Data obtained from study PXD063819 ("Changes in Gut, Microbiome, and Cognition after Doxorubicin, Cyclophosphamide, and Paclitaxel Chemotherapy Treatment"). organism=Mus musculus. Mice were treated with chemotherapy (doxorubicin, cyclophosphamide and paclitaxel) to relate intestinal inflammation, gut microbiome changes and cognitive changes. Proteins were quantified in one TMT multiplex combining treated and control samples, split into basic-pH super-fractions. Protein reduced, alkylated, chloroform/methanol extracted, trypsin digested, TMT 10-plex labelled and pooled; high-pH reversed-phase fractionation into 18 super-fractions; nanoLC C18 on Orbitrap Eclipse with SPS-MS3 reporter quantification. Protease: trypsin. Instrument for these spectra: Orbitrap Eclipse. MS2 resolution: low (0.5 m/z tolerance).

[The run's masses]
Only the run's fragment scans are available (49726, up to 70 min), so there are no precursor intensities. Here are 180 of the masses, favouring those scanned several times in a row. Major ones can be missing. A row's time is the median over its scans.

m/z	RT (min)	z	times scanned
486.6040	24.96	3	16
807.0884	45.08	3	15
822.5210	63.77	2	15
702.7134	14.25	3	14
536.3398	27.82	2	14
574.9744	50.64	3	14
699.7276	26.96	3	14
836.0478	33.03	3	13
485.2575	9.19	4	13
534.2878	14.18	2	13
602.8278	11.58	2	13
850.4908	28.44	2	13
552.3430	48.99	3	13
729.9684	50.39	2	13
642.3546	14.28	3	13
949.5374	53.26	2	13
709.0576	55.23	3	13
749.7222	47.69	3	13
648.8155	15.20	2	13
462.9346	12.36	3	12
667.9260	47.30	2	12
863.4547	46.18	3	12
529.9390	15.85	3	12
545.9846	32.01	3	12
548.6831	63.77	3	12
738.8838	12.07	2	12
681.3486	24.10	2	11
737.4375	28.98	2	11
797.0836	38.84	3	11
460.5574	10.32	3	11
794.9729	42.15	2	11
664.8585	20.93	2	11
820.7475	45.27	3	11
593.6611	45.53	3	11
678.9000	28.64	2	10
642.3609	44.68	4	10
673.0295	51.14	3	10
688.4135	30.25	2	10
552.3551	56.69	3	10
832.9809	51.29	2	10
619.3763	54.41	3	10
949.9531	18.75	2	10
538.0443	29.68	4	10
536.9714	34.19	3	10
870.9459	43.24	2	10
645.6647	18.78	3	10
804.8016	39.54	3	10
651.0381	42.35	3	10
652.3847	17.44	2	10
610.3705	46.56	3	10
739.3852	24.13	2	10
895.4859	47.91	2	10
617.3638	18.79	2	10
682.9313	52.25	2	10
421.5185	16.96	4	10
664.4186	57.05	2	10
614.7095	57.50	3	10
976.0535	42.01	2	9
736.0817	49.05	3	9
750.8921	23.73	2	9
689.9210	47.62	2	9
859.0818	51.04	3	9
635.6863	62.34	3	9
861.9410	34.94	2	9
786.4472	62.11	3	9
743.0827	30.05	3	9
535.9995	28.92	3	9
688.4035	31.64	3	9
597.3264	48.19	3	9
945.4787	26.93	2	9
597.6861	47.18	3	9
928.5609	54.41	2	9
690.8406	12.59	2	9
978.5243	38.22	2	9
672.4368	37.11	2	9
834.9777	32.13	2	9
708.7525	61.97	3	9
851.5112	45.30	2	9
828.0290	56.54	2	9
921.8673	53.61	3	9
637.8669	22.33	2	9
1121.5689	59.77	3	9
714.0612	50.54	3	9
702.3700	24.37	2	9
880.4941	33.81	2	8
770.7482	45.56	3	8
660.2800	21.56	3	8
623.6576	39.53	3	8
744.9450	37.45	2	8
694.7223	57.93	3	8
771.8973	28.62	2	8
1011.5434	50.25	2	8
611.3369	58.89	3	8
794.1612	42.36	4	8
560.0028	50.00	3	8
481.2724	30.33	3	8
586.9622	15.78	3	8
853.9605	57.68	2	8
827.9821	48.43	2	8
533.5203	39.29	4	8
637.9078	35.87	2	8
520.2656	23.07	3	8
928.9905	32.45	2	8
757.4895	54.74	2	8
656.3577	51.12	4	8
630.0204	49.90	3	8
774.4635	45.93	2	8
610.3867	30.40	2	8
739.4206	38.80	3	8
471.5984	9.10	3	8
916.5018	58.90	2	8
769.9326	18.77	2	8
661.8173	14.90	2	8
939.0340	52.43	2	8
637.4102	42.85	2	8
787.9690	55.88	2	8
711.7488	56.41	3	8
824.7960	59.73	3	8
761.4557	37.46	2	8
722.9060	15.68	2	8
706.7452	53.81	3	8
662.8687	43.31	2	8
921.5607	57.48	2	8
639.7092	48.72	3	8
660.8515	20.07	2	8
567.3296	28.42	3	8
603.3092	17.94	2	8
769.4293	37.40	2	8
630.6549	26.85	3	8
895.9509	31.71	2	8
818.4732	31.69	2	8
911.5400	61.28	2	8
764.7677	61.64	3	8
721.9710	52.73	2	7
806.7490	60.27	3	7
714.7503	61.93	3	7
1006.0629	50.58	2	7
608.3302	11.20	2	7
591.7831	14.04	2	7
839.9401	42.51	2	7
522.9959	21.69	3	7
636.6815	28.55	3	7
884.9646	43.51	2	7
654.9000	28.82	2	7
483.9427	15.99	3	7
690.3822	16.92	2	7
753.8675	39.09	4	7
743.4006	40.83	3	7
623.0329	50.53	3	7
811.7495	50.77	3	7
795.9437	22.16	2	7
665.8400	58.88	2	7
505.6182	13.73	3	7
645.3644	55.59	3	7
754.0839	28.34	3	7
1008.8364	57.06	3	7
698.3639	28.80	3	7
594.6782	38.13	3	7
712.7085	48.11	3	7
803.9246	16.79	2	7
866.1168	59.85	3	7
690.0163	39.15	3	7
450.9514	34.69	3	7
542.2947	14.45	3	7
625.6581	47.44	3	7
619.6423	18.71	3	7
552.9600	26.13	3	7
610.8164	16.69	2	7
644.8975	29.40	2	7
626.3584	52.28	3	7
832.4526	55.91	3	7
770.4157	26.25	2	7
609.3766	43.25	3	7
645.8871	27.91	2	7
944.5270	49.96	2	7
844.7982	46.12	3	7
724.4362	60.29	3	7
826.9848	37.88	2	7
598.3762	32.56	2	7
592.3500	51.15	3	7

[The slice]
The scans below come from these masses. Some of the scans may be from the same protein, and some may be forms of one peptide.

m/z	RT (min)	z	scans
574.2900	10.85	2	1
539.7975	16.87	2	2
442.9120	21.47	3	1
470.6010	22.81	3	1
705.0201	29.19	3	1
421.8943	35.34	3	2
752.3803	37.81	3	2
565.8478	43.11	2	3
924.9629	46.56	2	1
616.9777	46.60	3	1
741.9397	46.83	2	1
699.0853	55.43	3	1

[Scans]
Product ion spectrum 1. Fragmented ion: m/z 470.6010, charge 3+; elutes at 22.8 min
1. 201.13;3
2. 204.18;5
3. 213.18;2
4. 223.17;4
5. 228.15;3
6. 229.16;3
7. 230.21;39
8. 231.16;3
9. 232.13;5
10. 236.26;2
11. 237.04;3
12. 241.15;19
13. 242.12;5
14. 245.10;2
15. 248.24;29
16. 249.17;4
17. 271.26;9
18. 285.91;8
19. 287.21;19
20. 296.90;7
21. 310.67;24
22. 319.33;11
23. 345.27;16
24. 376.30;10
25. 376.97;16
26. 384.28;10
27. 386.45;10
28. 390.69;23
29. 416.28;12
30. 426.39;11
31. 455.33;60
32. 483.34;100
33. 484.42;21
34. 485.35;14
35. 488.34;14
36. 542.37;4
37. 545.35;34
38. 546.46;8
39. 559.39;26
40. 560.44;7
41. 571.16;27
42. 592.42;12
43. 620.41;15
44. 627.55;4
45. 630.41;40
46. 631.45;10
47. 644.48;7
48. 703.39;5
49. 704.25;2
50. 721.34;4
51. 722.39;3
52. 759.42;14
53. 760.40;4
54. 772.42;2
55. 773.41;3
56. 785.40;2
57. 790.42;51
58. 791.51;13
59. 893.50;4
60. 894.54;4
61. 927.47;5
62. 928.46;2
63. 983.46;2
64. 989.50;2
Best hit: (+229.16)-GPVHC(+57.02)AASILR (prob. 99%)
From: Solute carrier family 25 member 45 (Slc25a45, Q8CFJ7)
Fragment ions: 201.13: y3^2, 271.26: y5-H2O^2 or y2-NH3, 287.21: b1, 310.67: b4^2, 384.28: b2, 390.69: b5^2, 426.39: b6^2, 455.33: a3, 483.34: b3, 484.42: b3 iso1, 488.34: y4, 542.37: y5-NH3, 559.39: y5, 560.44: y5 iso1, 592.42: a4, 620.41: b4, 630.41: y6, 631.45: y6 iso1, 772.42: y7-H2O, 773.41: y7-NH3, 790.42: y7, 791.51: y7 iso1, 927.47: y8, 928.46: y8 iso1

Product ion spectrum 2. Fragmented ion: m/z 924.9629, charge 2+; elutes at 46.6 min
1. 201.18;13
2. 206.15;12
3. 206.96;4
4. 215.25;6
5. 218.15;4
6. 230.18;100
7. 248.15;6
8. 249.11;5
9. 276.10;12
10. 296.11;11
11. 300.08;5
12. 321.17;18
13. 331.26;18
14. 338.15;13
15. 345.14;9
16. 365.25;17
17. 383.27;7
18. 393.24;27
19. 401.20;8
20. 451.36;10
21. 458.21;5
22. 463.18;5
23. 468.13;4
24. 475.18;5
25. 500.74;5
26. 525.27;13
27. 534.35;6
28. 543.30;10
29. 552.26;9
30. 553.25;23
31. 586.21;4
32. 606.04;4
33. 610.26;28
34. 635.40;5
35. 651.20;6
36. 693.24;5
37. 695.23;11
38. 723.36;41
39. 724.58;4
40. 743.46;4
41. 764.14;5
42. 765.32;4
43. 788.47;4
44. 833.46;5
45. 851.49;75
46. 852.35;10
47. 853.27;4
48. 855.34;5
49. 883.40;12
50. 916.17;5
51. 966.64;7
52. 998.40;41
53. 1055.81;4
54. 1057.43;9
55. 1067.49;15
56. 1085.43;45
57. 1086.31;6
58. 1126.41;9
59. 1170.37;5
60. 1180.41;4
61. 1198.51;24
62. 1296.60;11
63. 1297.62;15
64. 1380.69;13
Best hit: (+229.16)-YC(+57.02)GLC(+57.02)DSIVTIYR (prob. 99%)
From: Mitochondrial carrier homolog 2 (Mtch2, Q791V5)
Fragment ions: 321.17: y2-NH3, 338.15: y2, 365.25: a1, 393.24: b1, 451.36: y3, 525.27: a2, 534.35: y4-H2O, 552.26: y4, 553.25: b2, 610.26: b3, 723.36: b4, 833.46: y7-H2O, 851.49: y7, 852.35: y7 iso1, 855.34: a5, 883.40: b5, 916.17: prec-H2O^2, 966.64: y8, 998.40: b6, 1057.43: a7, 1067.49: b7-H2O, 1085.43: b7, 1086.31: b7 iso1, 1126.41: y9, 1198.51: b8, 1296.60: y11, 1297.62: b9, 1380.69: b10-H2O

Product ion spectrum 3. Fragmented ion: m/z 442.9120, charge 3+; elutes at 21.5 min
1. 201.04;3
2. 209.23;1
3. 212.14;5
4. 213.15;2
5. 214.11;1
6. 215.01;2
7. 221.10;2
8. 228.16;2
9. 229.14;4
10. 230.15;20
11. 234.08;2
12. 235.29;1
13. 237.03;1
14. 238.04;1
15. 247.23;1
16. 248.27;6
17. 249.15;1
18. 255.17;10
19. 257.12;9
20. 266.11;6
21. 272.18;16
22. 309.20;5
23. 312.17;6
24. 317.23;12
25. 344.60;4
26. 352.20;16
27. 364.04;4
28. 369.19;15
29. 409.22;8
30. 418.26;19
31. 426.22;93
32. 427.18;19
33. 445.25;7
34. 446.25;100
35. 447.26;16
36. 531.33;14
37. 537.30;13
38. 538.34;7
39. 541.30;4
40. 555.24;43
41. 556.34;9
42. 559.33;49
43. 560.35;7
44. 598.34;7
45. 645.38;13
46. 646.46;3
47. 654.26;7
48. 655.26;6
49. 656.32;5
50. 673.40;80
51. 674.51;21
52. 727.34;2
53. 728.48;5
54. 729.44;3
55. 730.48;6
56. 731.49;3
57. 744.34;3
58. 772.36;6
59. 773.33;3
Best hit: (+229.16)-SEINVEGPPR (prob. 99%)
From: Basigin (Bsg, P18572)
Fragment ions: 255.17: y2-NH3, 272.18: y2, 317.23: b1, 352.20: y3-NH3, 369.19: y3, 409.22: y4-NH3, 418.26: a2, 426.22: y4, 427.18: y4 iso1, 446.25: b2, 447.26: b2 iso1, 531.33: a3, 537.30: y5-H2O, 541.30: b3-H2O, 555.24: y5, 556.34: y5 iso1, 559.33: b3, 560.35: b3 iso1, 645.38: a4, 654.26: y6, 673.40: b4, 674.51: b4 iso1, 772.36: b5, 773.33: b5 iso1

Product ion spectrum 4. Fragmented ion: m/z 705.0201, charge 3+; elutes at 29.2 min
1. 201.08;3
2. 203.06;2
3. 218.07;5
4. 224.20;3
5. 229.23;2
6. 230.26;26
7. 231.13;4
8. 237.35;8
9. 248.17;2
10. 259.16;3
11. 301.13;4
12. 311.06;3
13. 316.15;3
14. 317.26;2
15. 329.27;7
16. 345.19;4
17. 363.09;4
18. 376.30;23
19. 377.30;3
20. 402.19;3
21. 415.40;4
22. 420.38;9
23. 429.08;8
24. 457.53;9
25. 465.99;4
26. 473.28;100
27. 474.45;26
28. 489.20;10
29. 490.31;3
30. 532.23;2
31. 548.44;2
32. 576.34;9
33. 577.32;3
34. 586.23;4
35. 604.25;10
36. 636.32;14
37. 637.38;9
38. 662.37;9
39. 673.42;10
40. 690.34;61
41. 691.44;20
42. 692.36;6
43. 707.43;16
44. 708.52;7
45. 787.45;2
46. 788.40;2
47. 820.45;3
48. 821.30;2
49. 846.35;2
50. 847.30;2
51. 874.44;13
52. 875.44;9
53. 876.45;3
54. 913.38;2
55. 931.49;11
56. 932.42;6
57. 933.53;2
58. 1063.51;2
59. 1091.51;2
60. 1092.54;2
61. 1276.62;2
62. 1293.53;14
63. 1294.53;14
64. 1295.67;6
Best hit: (+229.16)-VC(+57.02)SNPSGC(+57.02)SDIAYPK(+229.16) (prob. 99%)
From: Sodium/myo-inositol cotransporter 2 (Slc5a11, Q8K0E3)
Fragment ions: 237.35: y2^2, 329.27: b1, 376.30: y1, 377.30: y1 iso1, 473.28: y2, 474.45: y2 iso1, 489.20: b2, 490.31: b2 iso1, 576.34: b3, 577.32: b3 iso1, 636.32: y3, 662.37: a4, 690.34: b4, 691.44: b4 iso1, 707.43: y4, 708.52: y4 iso1, 787.45: b5, 820.45: y5, 874.44: b6, 875.44: b6 iso1, 931.49: b7, 932.42: b7 iso1, 1091.51: b8, 1293.53: b10, 1294.53: b10 iso1

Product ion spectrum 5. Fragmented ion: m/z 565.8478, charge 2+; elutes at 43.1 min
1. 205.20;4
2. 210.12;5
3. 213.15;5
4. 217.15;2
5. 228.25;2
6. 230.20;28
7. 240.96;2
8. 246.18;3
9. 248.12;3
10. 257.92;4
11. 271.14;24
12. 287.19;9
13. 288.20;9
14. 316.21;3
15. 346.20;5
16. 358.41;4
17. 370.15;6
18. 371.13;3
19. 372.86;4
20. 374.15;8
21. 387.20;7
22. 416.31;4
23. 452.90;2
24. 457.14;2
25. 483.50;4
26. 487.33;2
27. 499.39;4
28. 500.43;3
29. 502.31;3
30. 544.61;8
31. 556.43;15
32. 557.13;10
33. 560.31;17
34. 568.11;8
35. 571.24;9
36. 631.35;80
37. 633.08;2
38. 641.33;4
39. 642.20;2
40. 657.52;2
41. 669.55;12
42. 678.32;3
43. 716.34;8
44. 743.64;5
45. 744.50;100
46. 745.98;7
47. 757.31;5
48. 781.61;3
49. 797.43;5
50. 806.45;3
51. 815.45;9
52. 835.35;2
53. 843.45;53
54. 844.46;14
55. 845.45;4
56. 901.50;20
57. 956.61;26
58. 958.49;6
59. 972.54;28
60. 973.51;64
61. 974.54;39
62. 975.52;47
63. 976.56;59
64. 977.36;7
Best hit: (+229.16)-GSWALVLR (prob. 99%)
From: Solute carrier family 25 member 45 (Slc25a45, Q8CFJ7)
Fragment ions: 271.14: y2-NH3, 287.19: b1, 288.20: y2, 346.20: a2, 374.15: b2, 387.20: y3, 557.13: prec-H2O^2, 560.31: b3, 631.35: b4, 744.50: b5, 815.45: a6, 843.45: b6, 844.46: y7, 845.45: y7 iso1, 956.61: b7

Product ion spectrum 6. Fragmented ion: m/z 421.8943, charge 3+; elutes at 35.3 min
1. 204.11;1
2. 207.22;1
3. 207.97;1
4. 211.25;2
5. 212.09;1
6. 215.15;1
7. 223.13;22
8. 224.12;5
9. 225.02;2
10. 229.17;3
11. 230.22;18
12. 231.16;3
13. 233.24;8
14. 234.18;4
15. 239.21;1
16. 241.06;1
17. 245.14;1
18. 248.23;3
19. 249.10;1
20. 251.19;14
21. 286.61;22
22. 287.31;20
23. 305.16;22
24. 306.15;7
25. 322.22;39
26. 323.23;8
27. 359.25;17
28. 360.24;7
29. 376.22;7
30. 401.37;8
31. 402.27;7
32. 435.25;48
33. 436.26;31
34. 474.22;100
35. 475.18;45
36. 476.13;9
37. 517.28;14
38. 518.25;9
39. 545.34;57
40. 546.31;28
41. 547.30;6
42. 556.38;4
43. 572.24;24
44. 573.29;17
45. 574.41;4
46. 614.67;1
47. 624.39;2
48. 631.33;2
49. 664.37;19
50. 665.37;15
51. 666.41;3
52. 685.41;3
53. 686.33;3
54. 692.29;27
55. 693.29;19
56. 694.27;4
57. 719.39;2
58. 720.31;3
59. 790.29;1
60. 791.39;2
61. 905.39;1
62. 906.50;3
Best hit: (+229.16)-EDAFHIFR (prob. 99%)
From: Sodium/myo-inositol cotransporter 2 (Slc5a11, Q8K0E3)
Fragment ions: 286.61: y4^2, 305.16: y2-NH3, 322.22: y2, 359.25: b1, 435.25: y3, 474.22: b2, 517.28: a3, 545.34: b3 or b7^2, 572.24: y4, 692.29: b4, 719.39: y5

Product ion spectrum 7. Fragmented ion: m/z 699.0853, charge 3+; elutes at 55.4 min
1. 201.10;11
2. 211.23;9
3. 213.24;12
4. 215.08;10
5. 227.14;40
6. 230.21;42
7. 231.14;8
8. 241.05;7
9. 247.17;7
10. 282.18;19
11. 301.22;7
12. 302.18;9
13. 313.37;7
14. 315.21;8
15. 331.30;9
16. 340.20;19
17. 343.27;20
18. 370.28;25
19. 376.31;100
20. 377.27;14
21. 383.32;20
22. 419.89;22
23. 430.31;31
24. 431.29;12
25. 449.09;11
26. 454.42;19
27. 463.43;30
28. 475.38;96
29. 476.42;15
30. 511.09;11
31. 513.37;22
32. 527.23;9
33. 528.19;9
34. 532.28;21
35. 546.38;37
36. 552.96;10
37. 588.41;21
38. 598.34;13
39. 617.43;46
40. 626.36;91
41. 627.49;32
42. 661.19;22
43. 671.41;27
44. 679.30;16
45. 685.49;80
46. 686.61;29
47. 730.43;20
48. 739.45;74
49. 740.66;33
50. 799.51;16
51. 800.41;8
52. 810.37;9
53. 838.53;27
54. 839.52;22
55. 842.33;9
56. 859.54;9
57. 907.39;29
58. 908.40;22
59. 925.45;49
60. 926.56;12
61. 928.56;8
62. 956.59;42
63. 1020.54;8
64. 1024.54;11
Best hit: (+229.16)-AEPVIVSLEENPLVK(+229.16) (prob. 99%)
From: Sodium/myo-inositol cotransporter 2 (Slc5a11, Q8K0E3)
Fragment ions: 301.22: b1, 343.27: y4^2, 376.31: y1, 377.27: y1 iso1, 430.31: b2, 431.29: b2 iso1, 454.42: b7-H2O^2, 463.43: b7^2, 475.38: y2, 476.42: y2 iso1, 527.23: b3, 588.41: y3, 598.34: a4, 626.36: b4, 627.49: b4 iso1, 685.49: y4, 686.61: y4 iso1, 739.45: b5, 799.51: y5, 800.41: y5 iso1, 838.53: b6, 925.45: b7, 926.56: b7 iso1, 928.56: y6

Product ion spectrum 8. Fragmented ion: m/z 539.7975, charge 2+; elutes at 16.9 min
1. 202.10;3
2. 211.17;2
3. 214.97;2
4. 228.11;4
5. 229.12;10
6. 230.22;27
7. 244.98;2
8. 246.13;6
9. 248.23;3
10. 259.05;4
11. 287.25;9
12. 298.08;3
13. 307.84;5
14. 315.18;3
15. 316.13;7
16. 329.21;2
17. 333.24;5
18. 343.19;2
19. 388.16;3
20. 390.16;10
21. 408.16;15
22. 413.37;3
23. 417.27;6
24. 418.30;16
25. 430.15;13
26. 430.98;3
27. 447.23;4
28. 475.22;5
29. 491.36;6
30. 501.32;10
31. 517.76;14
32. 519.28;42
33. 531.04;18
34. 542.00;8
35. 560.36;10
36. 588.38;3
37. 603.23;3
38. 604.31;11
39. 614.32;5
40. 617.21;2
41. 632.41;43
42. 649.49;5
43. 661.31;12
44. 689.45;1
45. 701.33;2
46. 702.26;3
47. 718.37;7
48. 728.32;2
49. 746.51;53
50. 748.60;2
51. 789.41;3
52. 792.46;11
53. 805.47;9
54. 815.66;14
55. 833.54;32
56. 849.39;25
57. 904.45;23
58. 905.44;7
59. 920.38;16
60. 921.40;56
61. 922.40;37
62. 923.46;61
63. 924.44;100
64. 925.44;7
Best hit: (+229.16)-GMTLNSAR (prob. 99%)
From: Solute carrier family 25 member 45 (Slc25a45, Q8CFJ7)
Fragment ions: 228.11: y2-H2O, 229.12: y2-NH3, 246.13: y2, 287.25: b1, 315.18: y3-H2O, 316.13: y3-NH3, 333.24: y3, 390.16: a2, 418.30: b2, 430.15: y4-NH3, 430.98: y4-NH3 iso1, 447.23: y4, 491.36: a3, 501.32: b3-H2O, 519.28: b3, 531.04: prec-H2O^2, 560.36: y5, 614.32: b4-H2O, 632.41: b4, 661.31: y6, 746.51: b5, 792.46: y7, 805.47: a6, 833.54: b6, 904.45: b7, 905.44: b7 iso1

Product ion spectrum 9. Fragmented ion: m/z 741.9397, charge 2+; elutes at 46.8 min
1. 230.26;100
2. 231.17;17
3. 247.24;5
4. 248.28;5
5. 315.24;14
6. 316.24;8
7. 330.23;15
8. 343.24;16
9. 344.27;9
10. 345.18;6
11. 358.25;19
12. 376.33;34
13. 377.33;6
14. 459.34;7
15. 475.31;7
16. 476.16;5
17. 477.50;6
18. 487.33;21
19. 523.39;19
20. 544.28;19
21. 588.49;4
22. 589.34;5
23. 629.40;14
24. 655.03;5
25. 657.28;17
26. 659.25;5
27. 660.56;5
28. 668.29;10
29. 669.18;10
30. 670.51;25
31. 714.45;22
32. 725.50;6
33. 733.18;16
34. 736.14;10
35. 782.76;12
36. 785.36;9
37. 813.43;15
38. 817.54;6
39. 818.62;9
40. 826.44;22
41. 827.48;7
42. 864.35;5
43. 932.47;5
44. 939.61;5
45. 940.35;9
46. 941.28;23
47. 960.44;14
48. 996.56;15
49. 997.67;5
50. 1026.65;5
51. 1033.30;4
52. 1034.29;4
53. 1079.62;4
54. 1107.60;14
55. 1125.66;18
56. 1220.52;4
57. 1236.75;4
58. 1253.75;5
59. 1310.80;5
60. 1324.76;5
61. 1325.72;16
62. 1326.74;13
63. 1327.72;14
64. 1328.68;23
Best hit: (+229.16)-QEGIGVFFK(+229.16) (prob. 99%)
From: Solute carrier family 25 member 45 (Slc25a45, Q8CFJ7)
Fragment ions: 330.23: a1, 358.25: b1, 376.33: y1, 377.33: y1 iso1, 459.34: a2, 487.33: b2, 523.39: y2, 544.28: b3, 629.40: a4, 657.28: b4, 670.51: y3, 714.45: b5, 733.18: prec-H2O^2, 813.43: b6, 826.44: y5, 827.48: y5 iso1, 932.47: a7, 939.61: y6, 960.44: b7, 996.56: y7, 997.67: y7 iso1, 1079.62: a8, 1107.60: b8, 1125.66: y8

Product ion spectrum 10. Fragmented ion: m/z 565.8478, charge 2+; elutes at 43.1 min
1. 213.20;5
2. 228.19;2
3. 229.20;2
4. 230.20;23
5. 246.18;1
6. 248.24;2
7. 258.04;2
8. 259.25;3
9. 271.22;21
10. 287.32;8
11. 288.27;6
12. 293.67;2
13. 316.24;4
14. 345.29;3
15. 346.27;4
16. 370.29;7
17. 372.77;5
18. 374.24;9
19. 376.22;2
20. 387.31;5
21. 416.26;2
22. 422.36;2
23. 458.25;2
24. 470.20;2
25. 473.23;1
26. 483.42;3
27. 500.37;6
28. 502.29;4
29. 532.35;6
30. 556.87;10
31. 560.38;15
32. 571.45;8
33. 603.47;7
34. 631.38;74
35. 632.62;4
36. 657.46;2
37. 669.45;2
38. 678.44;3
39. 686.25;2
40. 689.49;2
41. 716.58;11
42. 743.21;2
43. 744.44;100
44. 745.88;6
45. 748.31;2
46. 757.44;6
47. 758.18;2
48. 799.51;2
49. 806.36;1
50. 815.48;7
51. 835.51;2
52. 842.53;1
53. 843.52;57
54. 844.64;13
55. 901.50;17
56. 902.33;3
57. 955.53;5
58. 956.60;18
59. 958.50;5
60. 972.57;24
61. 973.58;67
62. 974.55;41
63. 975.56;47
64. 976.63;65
The same precursor as scan 5 and at about the same time. Recurring here: that scan's b2, b3, b4, b5, b6, b7, y2 and y3.
Best hit: (+229.16)-GSWALVLR (prob. 99%)
From: Solute carrier family 25 member 45 (Slc25a45, Q8CFJ7)
Fragment ions: 259.25: a1, 271.22: y2-NH3, 287.32: b1, 288.27: y2, 346.27: a2, 370.29: y3-NH3, 374.24: b2, 387.31: y3, 483.42: y4-NH3, 500.37: y4, 532.35: a3, 556.87: prec-H2O^2, 560.38: b3, 571.45: y5, 603.47: a4, 631.38: b4, 744.44: b5, 757.44: y6, 843.52: b6, 956.60: b7

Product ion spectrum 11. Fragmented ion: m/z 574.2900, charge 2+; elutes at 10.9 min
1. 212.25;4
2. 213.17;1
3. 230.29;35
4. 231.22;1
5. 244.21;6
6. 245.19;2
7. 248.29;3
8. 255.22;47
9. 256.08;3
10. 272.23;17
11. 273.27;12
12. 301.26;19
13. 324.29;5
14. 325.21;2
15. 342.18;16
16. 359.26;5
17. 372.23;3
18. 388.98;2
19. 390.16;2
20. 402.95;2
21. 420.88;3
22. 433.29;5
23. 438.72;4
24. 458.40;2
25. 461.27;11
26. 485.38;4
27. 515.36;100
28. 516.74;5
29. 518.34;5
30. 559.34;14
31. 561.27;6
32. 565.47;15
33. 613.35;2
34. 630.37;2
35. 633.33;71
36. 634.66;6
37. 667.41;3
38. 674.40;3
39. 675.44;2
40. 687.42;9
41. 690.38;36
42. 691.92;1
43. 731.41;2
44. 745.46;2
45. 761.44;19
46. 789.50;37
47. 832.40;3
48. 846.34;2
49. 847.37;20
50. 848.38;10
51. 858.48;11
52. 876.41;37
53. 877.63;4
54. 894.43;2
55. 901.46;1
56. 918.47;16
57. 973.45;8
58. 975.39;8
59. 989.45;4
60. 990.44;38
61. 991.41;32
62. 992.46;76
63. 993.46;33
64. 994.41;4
Best hit: (+229.16)-AC(+57.02)GDGVSPR (prob. 99%)
From: Sodium/myo-inositol cotransporter 2 (Slc5a11, Q8K0E3)
Fragment ions: 255.22: y2-NH3, 272.23: y2, 301.26: b1, 342.18: y3-NH3, 359.26: y3, 433.29: a2, 458.40: y4, 461.27: b2, 515.36: y5, 518.34: b3, 565.47: prec-H2O^2, 613.35: y6-NH3, 633.33: b4, 687.42: y7, 690.38: b5, 761.44: a6, 789.50: b6, 847.37: y8, 848.38: y8 iso1, 858.48: b7-H2O, 876.41: b7, 973.45: b8

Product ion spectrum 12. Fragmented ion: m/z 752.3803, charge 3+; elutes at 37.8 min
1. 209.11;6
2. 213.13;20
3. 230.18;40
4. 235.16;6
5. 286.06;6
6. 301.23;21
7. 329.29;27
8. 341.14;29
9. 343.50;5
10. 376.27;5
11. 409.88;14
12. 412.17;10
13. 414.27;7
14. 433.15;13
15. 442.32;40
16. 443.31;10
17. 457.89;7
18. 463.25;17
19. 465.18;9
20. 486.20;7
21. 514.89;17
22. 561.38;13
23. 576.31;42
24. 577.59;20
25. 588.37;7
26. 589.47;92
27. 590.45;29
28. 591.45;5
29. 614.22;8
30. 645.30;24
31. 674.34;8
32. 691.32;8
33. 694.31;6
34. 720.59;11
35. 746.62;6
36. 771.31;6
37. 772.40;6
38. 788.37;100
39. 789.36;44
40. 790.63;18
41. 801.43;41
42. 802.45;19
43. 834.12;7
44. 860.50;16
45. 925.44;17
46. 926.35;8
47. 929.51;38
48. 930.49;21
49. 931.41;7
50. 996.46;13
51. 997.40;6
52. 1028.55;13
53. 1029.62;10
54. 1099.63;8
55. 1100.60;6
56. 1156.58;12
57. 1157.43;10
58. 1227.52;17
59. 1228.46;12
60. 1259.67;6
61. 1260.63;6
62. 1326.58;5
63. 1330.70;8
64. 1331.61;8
Best hit: (+229.16)-VLFPDQVAC(+57.02)AHPDIC(+57.02)QR (prob. 99%)
From: Sodium/myo-inositol cotransporter 2 (Slc5a11, Q8K0E3)
Fragment ions: 286.06: y2-NH3, 301.23: a1, 329.29: b1, 409.88: y10^3, 414.27: a2, 442.32: b2, 443.31: b2 iso1, 463.25: y3, 514.89: b7^2, 561.38: a3, 576.31: y4, 589.47: b3, 590.45: b3 iso1, 614.22: y10^2, 674.34: y5-NH3, 691.32: y5, 746.62: prec-H2O^3, 771.31: y6-NH3, 788.37: y6, 789.36: y6 iso1, 801.43: b5, 802.45: b5 iso1, 834.12: y14^2, 925.44: y7, 926.35: y7 iso1, 929.51: b6, 930.49: b6 iso1, 996.46: y8, 997.40: y8 iso1, 1028.55: b7, 1029.62: b7 iso1, 1099.63: b8, 1100.60: b8 iso1, 1156.58: y9, 1157.43: y9 iso1, 1227.52: y10, 1228.46: y10 iso1, 1259.67: b9, 1260.63: b9 iso1, 1326.58: y11, 1330.70: b10, 1331.61: b10 iso1

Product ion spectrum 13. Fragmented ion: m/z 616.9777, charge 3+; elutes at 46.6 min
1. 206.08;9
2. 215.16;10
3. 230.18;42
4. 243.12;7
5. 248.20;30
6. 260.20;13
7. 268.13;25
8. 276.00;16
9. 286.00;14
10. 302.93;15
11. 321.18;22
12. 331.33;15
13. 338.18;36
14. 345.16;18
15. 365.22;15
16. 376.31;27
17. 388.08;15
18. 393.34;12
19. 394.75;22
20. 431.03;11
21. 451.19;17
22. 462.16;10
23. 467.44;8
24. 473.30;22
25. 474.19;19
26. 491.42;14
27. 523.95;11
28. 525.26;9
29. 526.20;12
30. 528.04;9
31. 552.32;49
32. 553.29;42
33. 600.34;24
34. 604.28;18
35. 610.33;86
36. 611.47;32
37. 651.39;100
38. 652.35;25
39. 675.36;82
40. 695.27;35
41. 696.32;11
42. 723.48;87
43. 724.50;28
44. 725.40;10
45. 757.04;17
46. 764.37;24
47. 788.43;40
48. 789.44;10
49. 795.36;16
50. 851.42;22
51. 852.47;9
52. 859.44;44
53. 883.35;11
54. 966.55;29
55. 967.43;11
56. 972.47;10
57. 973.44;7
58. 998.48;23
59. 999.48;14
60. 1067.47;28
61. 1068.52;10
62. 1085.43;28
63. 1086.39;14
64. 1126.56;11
The same neutral mass as scan 2, at another charge and at about the same time. Recurring here: that scan's b6, b7, y2, y3, y4, y7, y8 and y9.
Best hit: (+229.16)-YC(+57.02)GLC(+57.02)DSIVTIYR (prob. 99%)
From: Mitochondrial carrier homolog 2 (Mtch2, Q791V5)
Fragment ions: 321.18: y2-NH3, 338.18: y2, 365.22: a1, 393.34: b1, 451.19: y3, 525.26: a2, 552.32: y4, 610.33: b3, 611.47: b3 iso1, 651.39: y5, 652.35: y5 iso1, 723.48: b4, 724.50: b4 iso1, 764.37: y6, 851.42: y7, 852.47: y7 iso1, 883.35: b5, 966.55: y8, 967.43: y8 iso1, 998.48: b6, 999.48: b6 iso1, 1067.47: b7-H2O, 1068.52: b7-H2O iso1, 1085.43: b7, 1086.39: b7 iso1, 1126.56: y9

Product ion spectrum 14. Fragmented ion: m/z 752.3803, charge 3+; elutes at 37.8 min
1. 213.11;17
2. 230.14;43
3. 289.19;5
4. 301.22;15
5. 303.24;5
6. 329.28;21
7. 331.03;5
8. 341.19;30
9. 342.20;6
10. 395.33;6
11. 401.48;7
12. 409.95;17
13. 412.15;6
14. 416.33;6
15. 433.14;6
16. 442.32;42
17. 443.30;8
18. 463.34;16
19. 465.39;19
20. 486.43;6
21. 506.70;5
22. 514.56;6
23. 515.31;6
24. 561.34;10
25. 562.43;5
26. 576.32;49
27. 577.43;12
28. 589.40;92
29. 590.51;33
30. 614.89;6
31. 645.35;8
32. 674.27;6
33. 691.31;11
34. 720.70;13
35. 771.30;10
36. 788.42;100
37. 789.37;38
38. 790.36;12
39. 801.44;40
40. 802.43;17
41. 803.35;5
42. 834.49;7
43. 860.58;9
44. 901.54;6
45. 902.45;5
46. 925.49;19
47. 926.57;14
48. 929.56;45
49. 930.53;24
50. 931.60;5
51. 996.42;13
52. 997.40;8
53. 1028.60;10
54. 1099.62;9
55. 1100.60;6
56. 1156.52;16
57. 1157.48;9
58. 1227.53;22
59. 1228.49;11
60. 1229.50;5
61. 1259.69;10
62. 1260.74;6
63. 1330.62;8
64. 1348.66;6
The same precursor as scan 12 and at about the same time. Shared peaks include scan 12's y4, y5, y6, y7, y8, y9, y10 and y10^3.
Best hit: (+229.16)-VLFPDQVAC(+57.02)AHPDIC(+57.02)QR (prob. 99%)
From: Sodium/myo-inositol cotransporter 2 (Slc5a11, Q8K0E3)
Fragment ions: 301.22: a1, 303.24: y2, 329.28: b1, 409.95: y10^3, 442.32: b2, 443.30: b2 iso1, 463.34: y3 or y7^2, 465.39: b6^2, 561.34: a3, 576.32: y4, 577.43: y4 iso1, 589.40: b3, 590.51: b3 iso1, 674.27: y5-NH3, 691.31: y5, 771.30: y6-NH3, 788.42: y6, 789.37: y6 iso1, 801.44: b5, 802.43: b5 iso1, 901.54: a6, 925.49: y7, 926.57: y7 iso1, 929.56: b6, 930.53: b6 iso1, 996.42: y8, 997.40: y8 iso1, 1028.60: b7, 1099.62: b8, 1100.60: b8 iso1, 1156.52: y9, 1157.48: y9 iso1, 1227.53: y10, 1228.49: y10 iso1, 1259.69: b9, 1260.74: b9 iso1, 1330.62: b10

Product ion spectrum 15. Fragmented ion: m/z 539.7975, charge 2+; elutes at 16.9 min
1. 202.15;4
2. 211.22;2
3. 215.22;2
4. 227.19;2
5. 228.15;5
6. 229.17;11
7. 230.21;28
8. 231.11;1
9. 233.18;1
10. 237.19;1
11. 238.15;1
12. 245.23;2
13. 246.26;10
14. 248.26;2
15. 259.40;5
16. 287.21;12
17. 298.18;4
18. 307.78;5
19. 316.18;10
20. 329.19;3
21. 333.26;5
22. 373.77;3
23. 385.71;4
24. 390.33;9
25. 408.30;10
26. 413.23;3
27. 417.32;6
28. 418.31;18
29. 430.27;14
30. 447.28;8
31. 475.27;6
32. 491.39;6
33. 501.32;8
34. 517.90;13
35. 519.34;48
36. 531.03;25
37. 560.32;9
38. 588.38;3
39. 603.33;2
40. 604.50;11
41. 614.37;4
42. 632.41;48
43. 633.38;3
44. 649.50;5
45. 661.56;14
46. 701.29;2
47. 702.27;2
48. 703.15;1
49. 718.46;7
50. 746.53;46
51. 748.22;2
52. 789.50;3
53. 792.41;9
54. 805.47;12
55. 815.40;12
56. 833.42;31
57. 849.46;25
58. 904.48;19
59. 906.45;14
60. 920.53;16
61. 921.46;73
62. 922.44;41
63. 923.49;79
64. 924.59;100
The same precursor as scan 8 and at about the same time. The peaks in common include scan 8's b6, b7, y2, y3, y4, y5, y6 and y7.
Best hit: (+229.16)-GMTLNSAR (prob. 99%)
From: Solute carrier family 25 member 45 (Slc25a45, Q8CFJ7)
Fragment ions: 228.15: y2-H2O, 229.17: y2-NH3, 246.26: y2, 287.21: b1, 316.18: y3-NH3, 333.26: y3, 390.33: a2, 418.31: b2, 430.27: y4-NH3, 447.28: y4, 491.39: a3, 501.32: b3-H2O, 519.34: b3, 531.03: prec-H2O^2, 560.32: y5, 614.37: b4-H2O, 632.41: b4, 633.38: b4 iso1, 661.56: y6, 718.46: a5, 746.53: b5, 792.41: y7, 805.47: a6, 815.40: b6-H2O, 833.42: b6, 904.48: b7

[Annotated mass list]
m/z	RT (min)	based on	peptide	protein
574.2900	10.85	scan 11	(+229.16)-AC(+57.02)GDGVSPR	Slc5a11
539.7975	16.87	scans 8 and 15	(+229.16)-GMTLNSAR	Slc25a45
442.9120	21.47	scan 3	(+229.16)-SEINVEGPPR	Bsg
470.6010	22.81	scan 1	(+229.16)-GPVHC(+57.02)AASILR	Slc25a45
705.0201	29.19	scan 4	(+229.16)-VC(+57.02)SNPSGC(+57.02)SDIAYPK(+229.16)	Slc5a11
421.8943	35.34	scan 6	(+229.16)-EDAFHIFR	Slc5a11
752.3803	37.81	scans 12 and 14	(+229.16)-VLFPDQVAC(+57.02)AHPDIC(+57.02)QR	Slc5a11
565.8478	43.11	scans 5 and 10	(+229.16)-GSWALVLR	Slc25a45
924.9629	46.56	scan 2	(+229.16)-YC(+57.02)GLC(+57.02)DSIVTIYR	Mtch2
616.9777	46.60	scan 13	(+229.16)-YC(+57.02)GLC(+57.02)DSIVTIYR	Mtch2
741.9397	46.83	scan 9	(+229.16)-QEGIGVFFK(+229.16)	Slc25a45
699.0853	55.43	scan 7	(+229.16)-AEPVIVSLEENPLVK(+229.16)	Slc5a11

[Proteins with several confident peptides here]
- Scans 1, 5, 8, 9, 10 and 15: 4 peptides of Solute carrier family 25 member 45 (Slc25a45, Q8CFJ7). These scans cover residues 146-156, 166-173 and 252-268 of its 288 residues.
- Scans 4, 6, 7, 11, 12 and 14: 5 peptides of Sodium/myo-inositol cotransporter 2 (Slc5a11, Q8K0E3). These scans cover residues 255-262, 332-363, 604-612 and 637-651 of its 673 residues.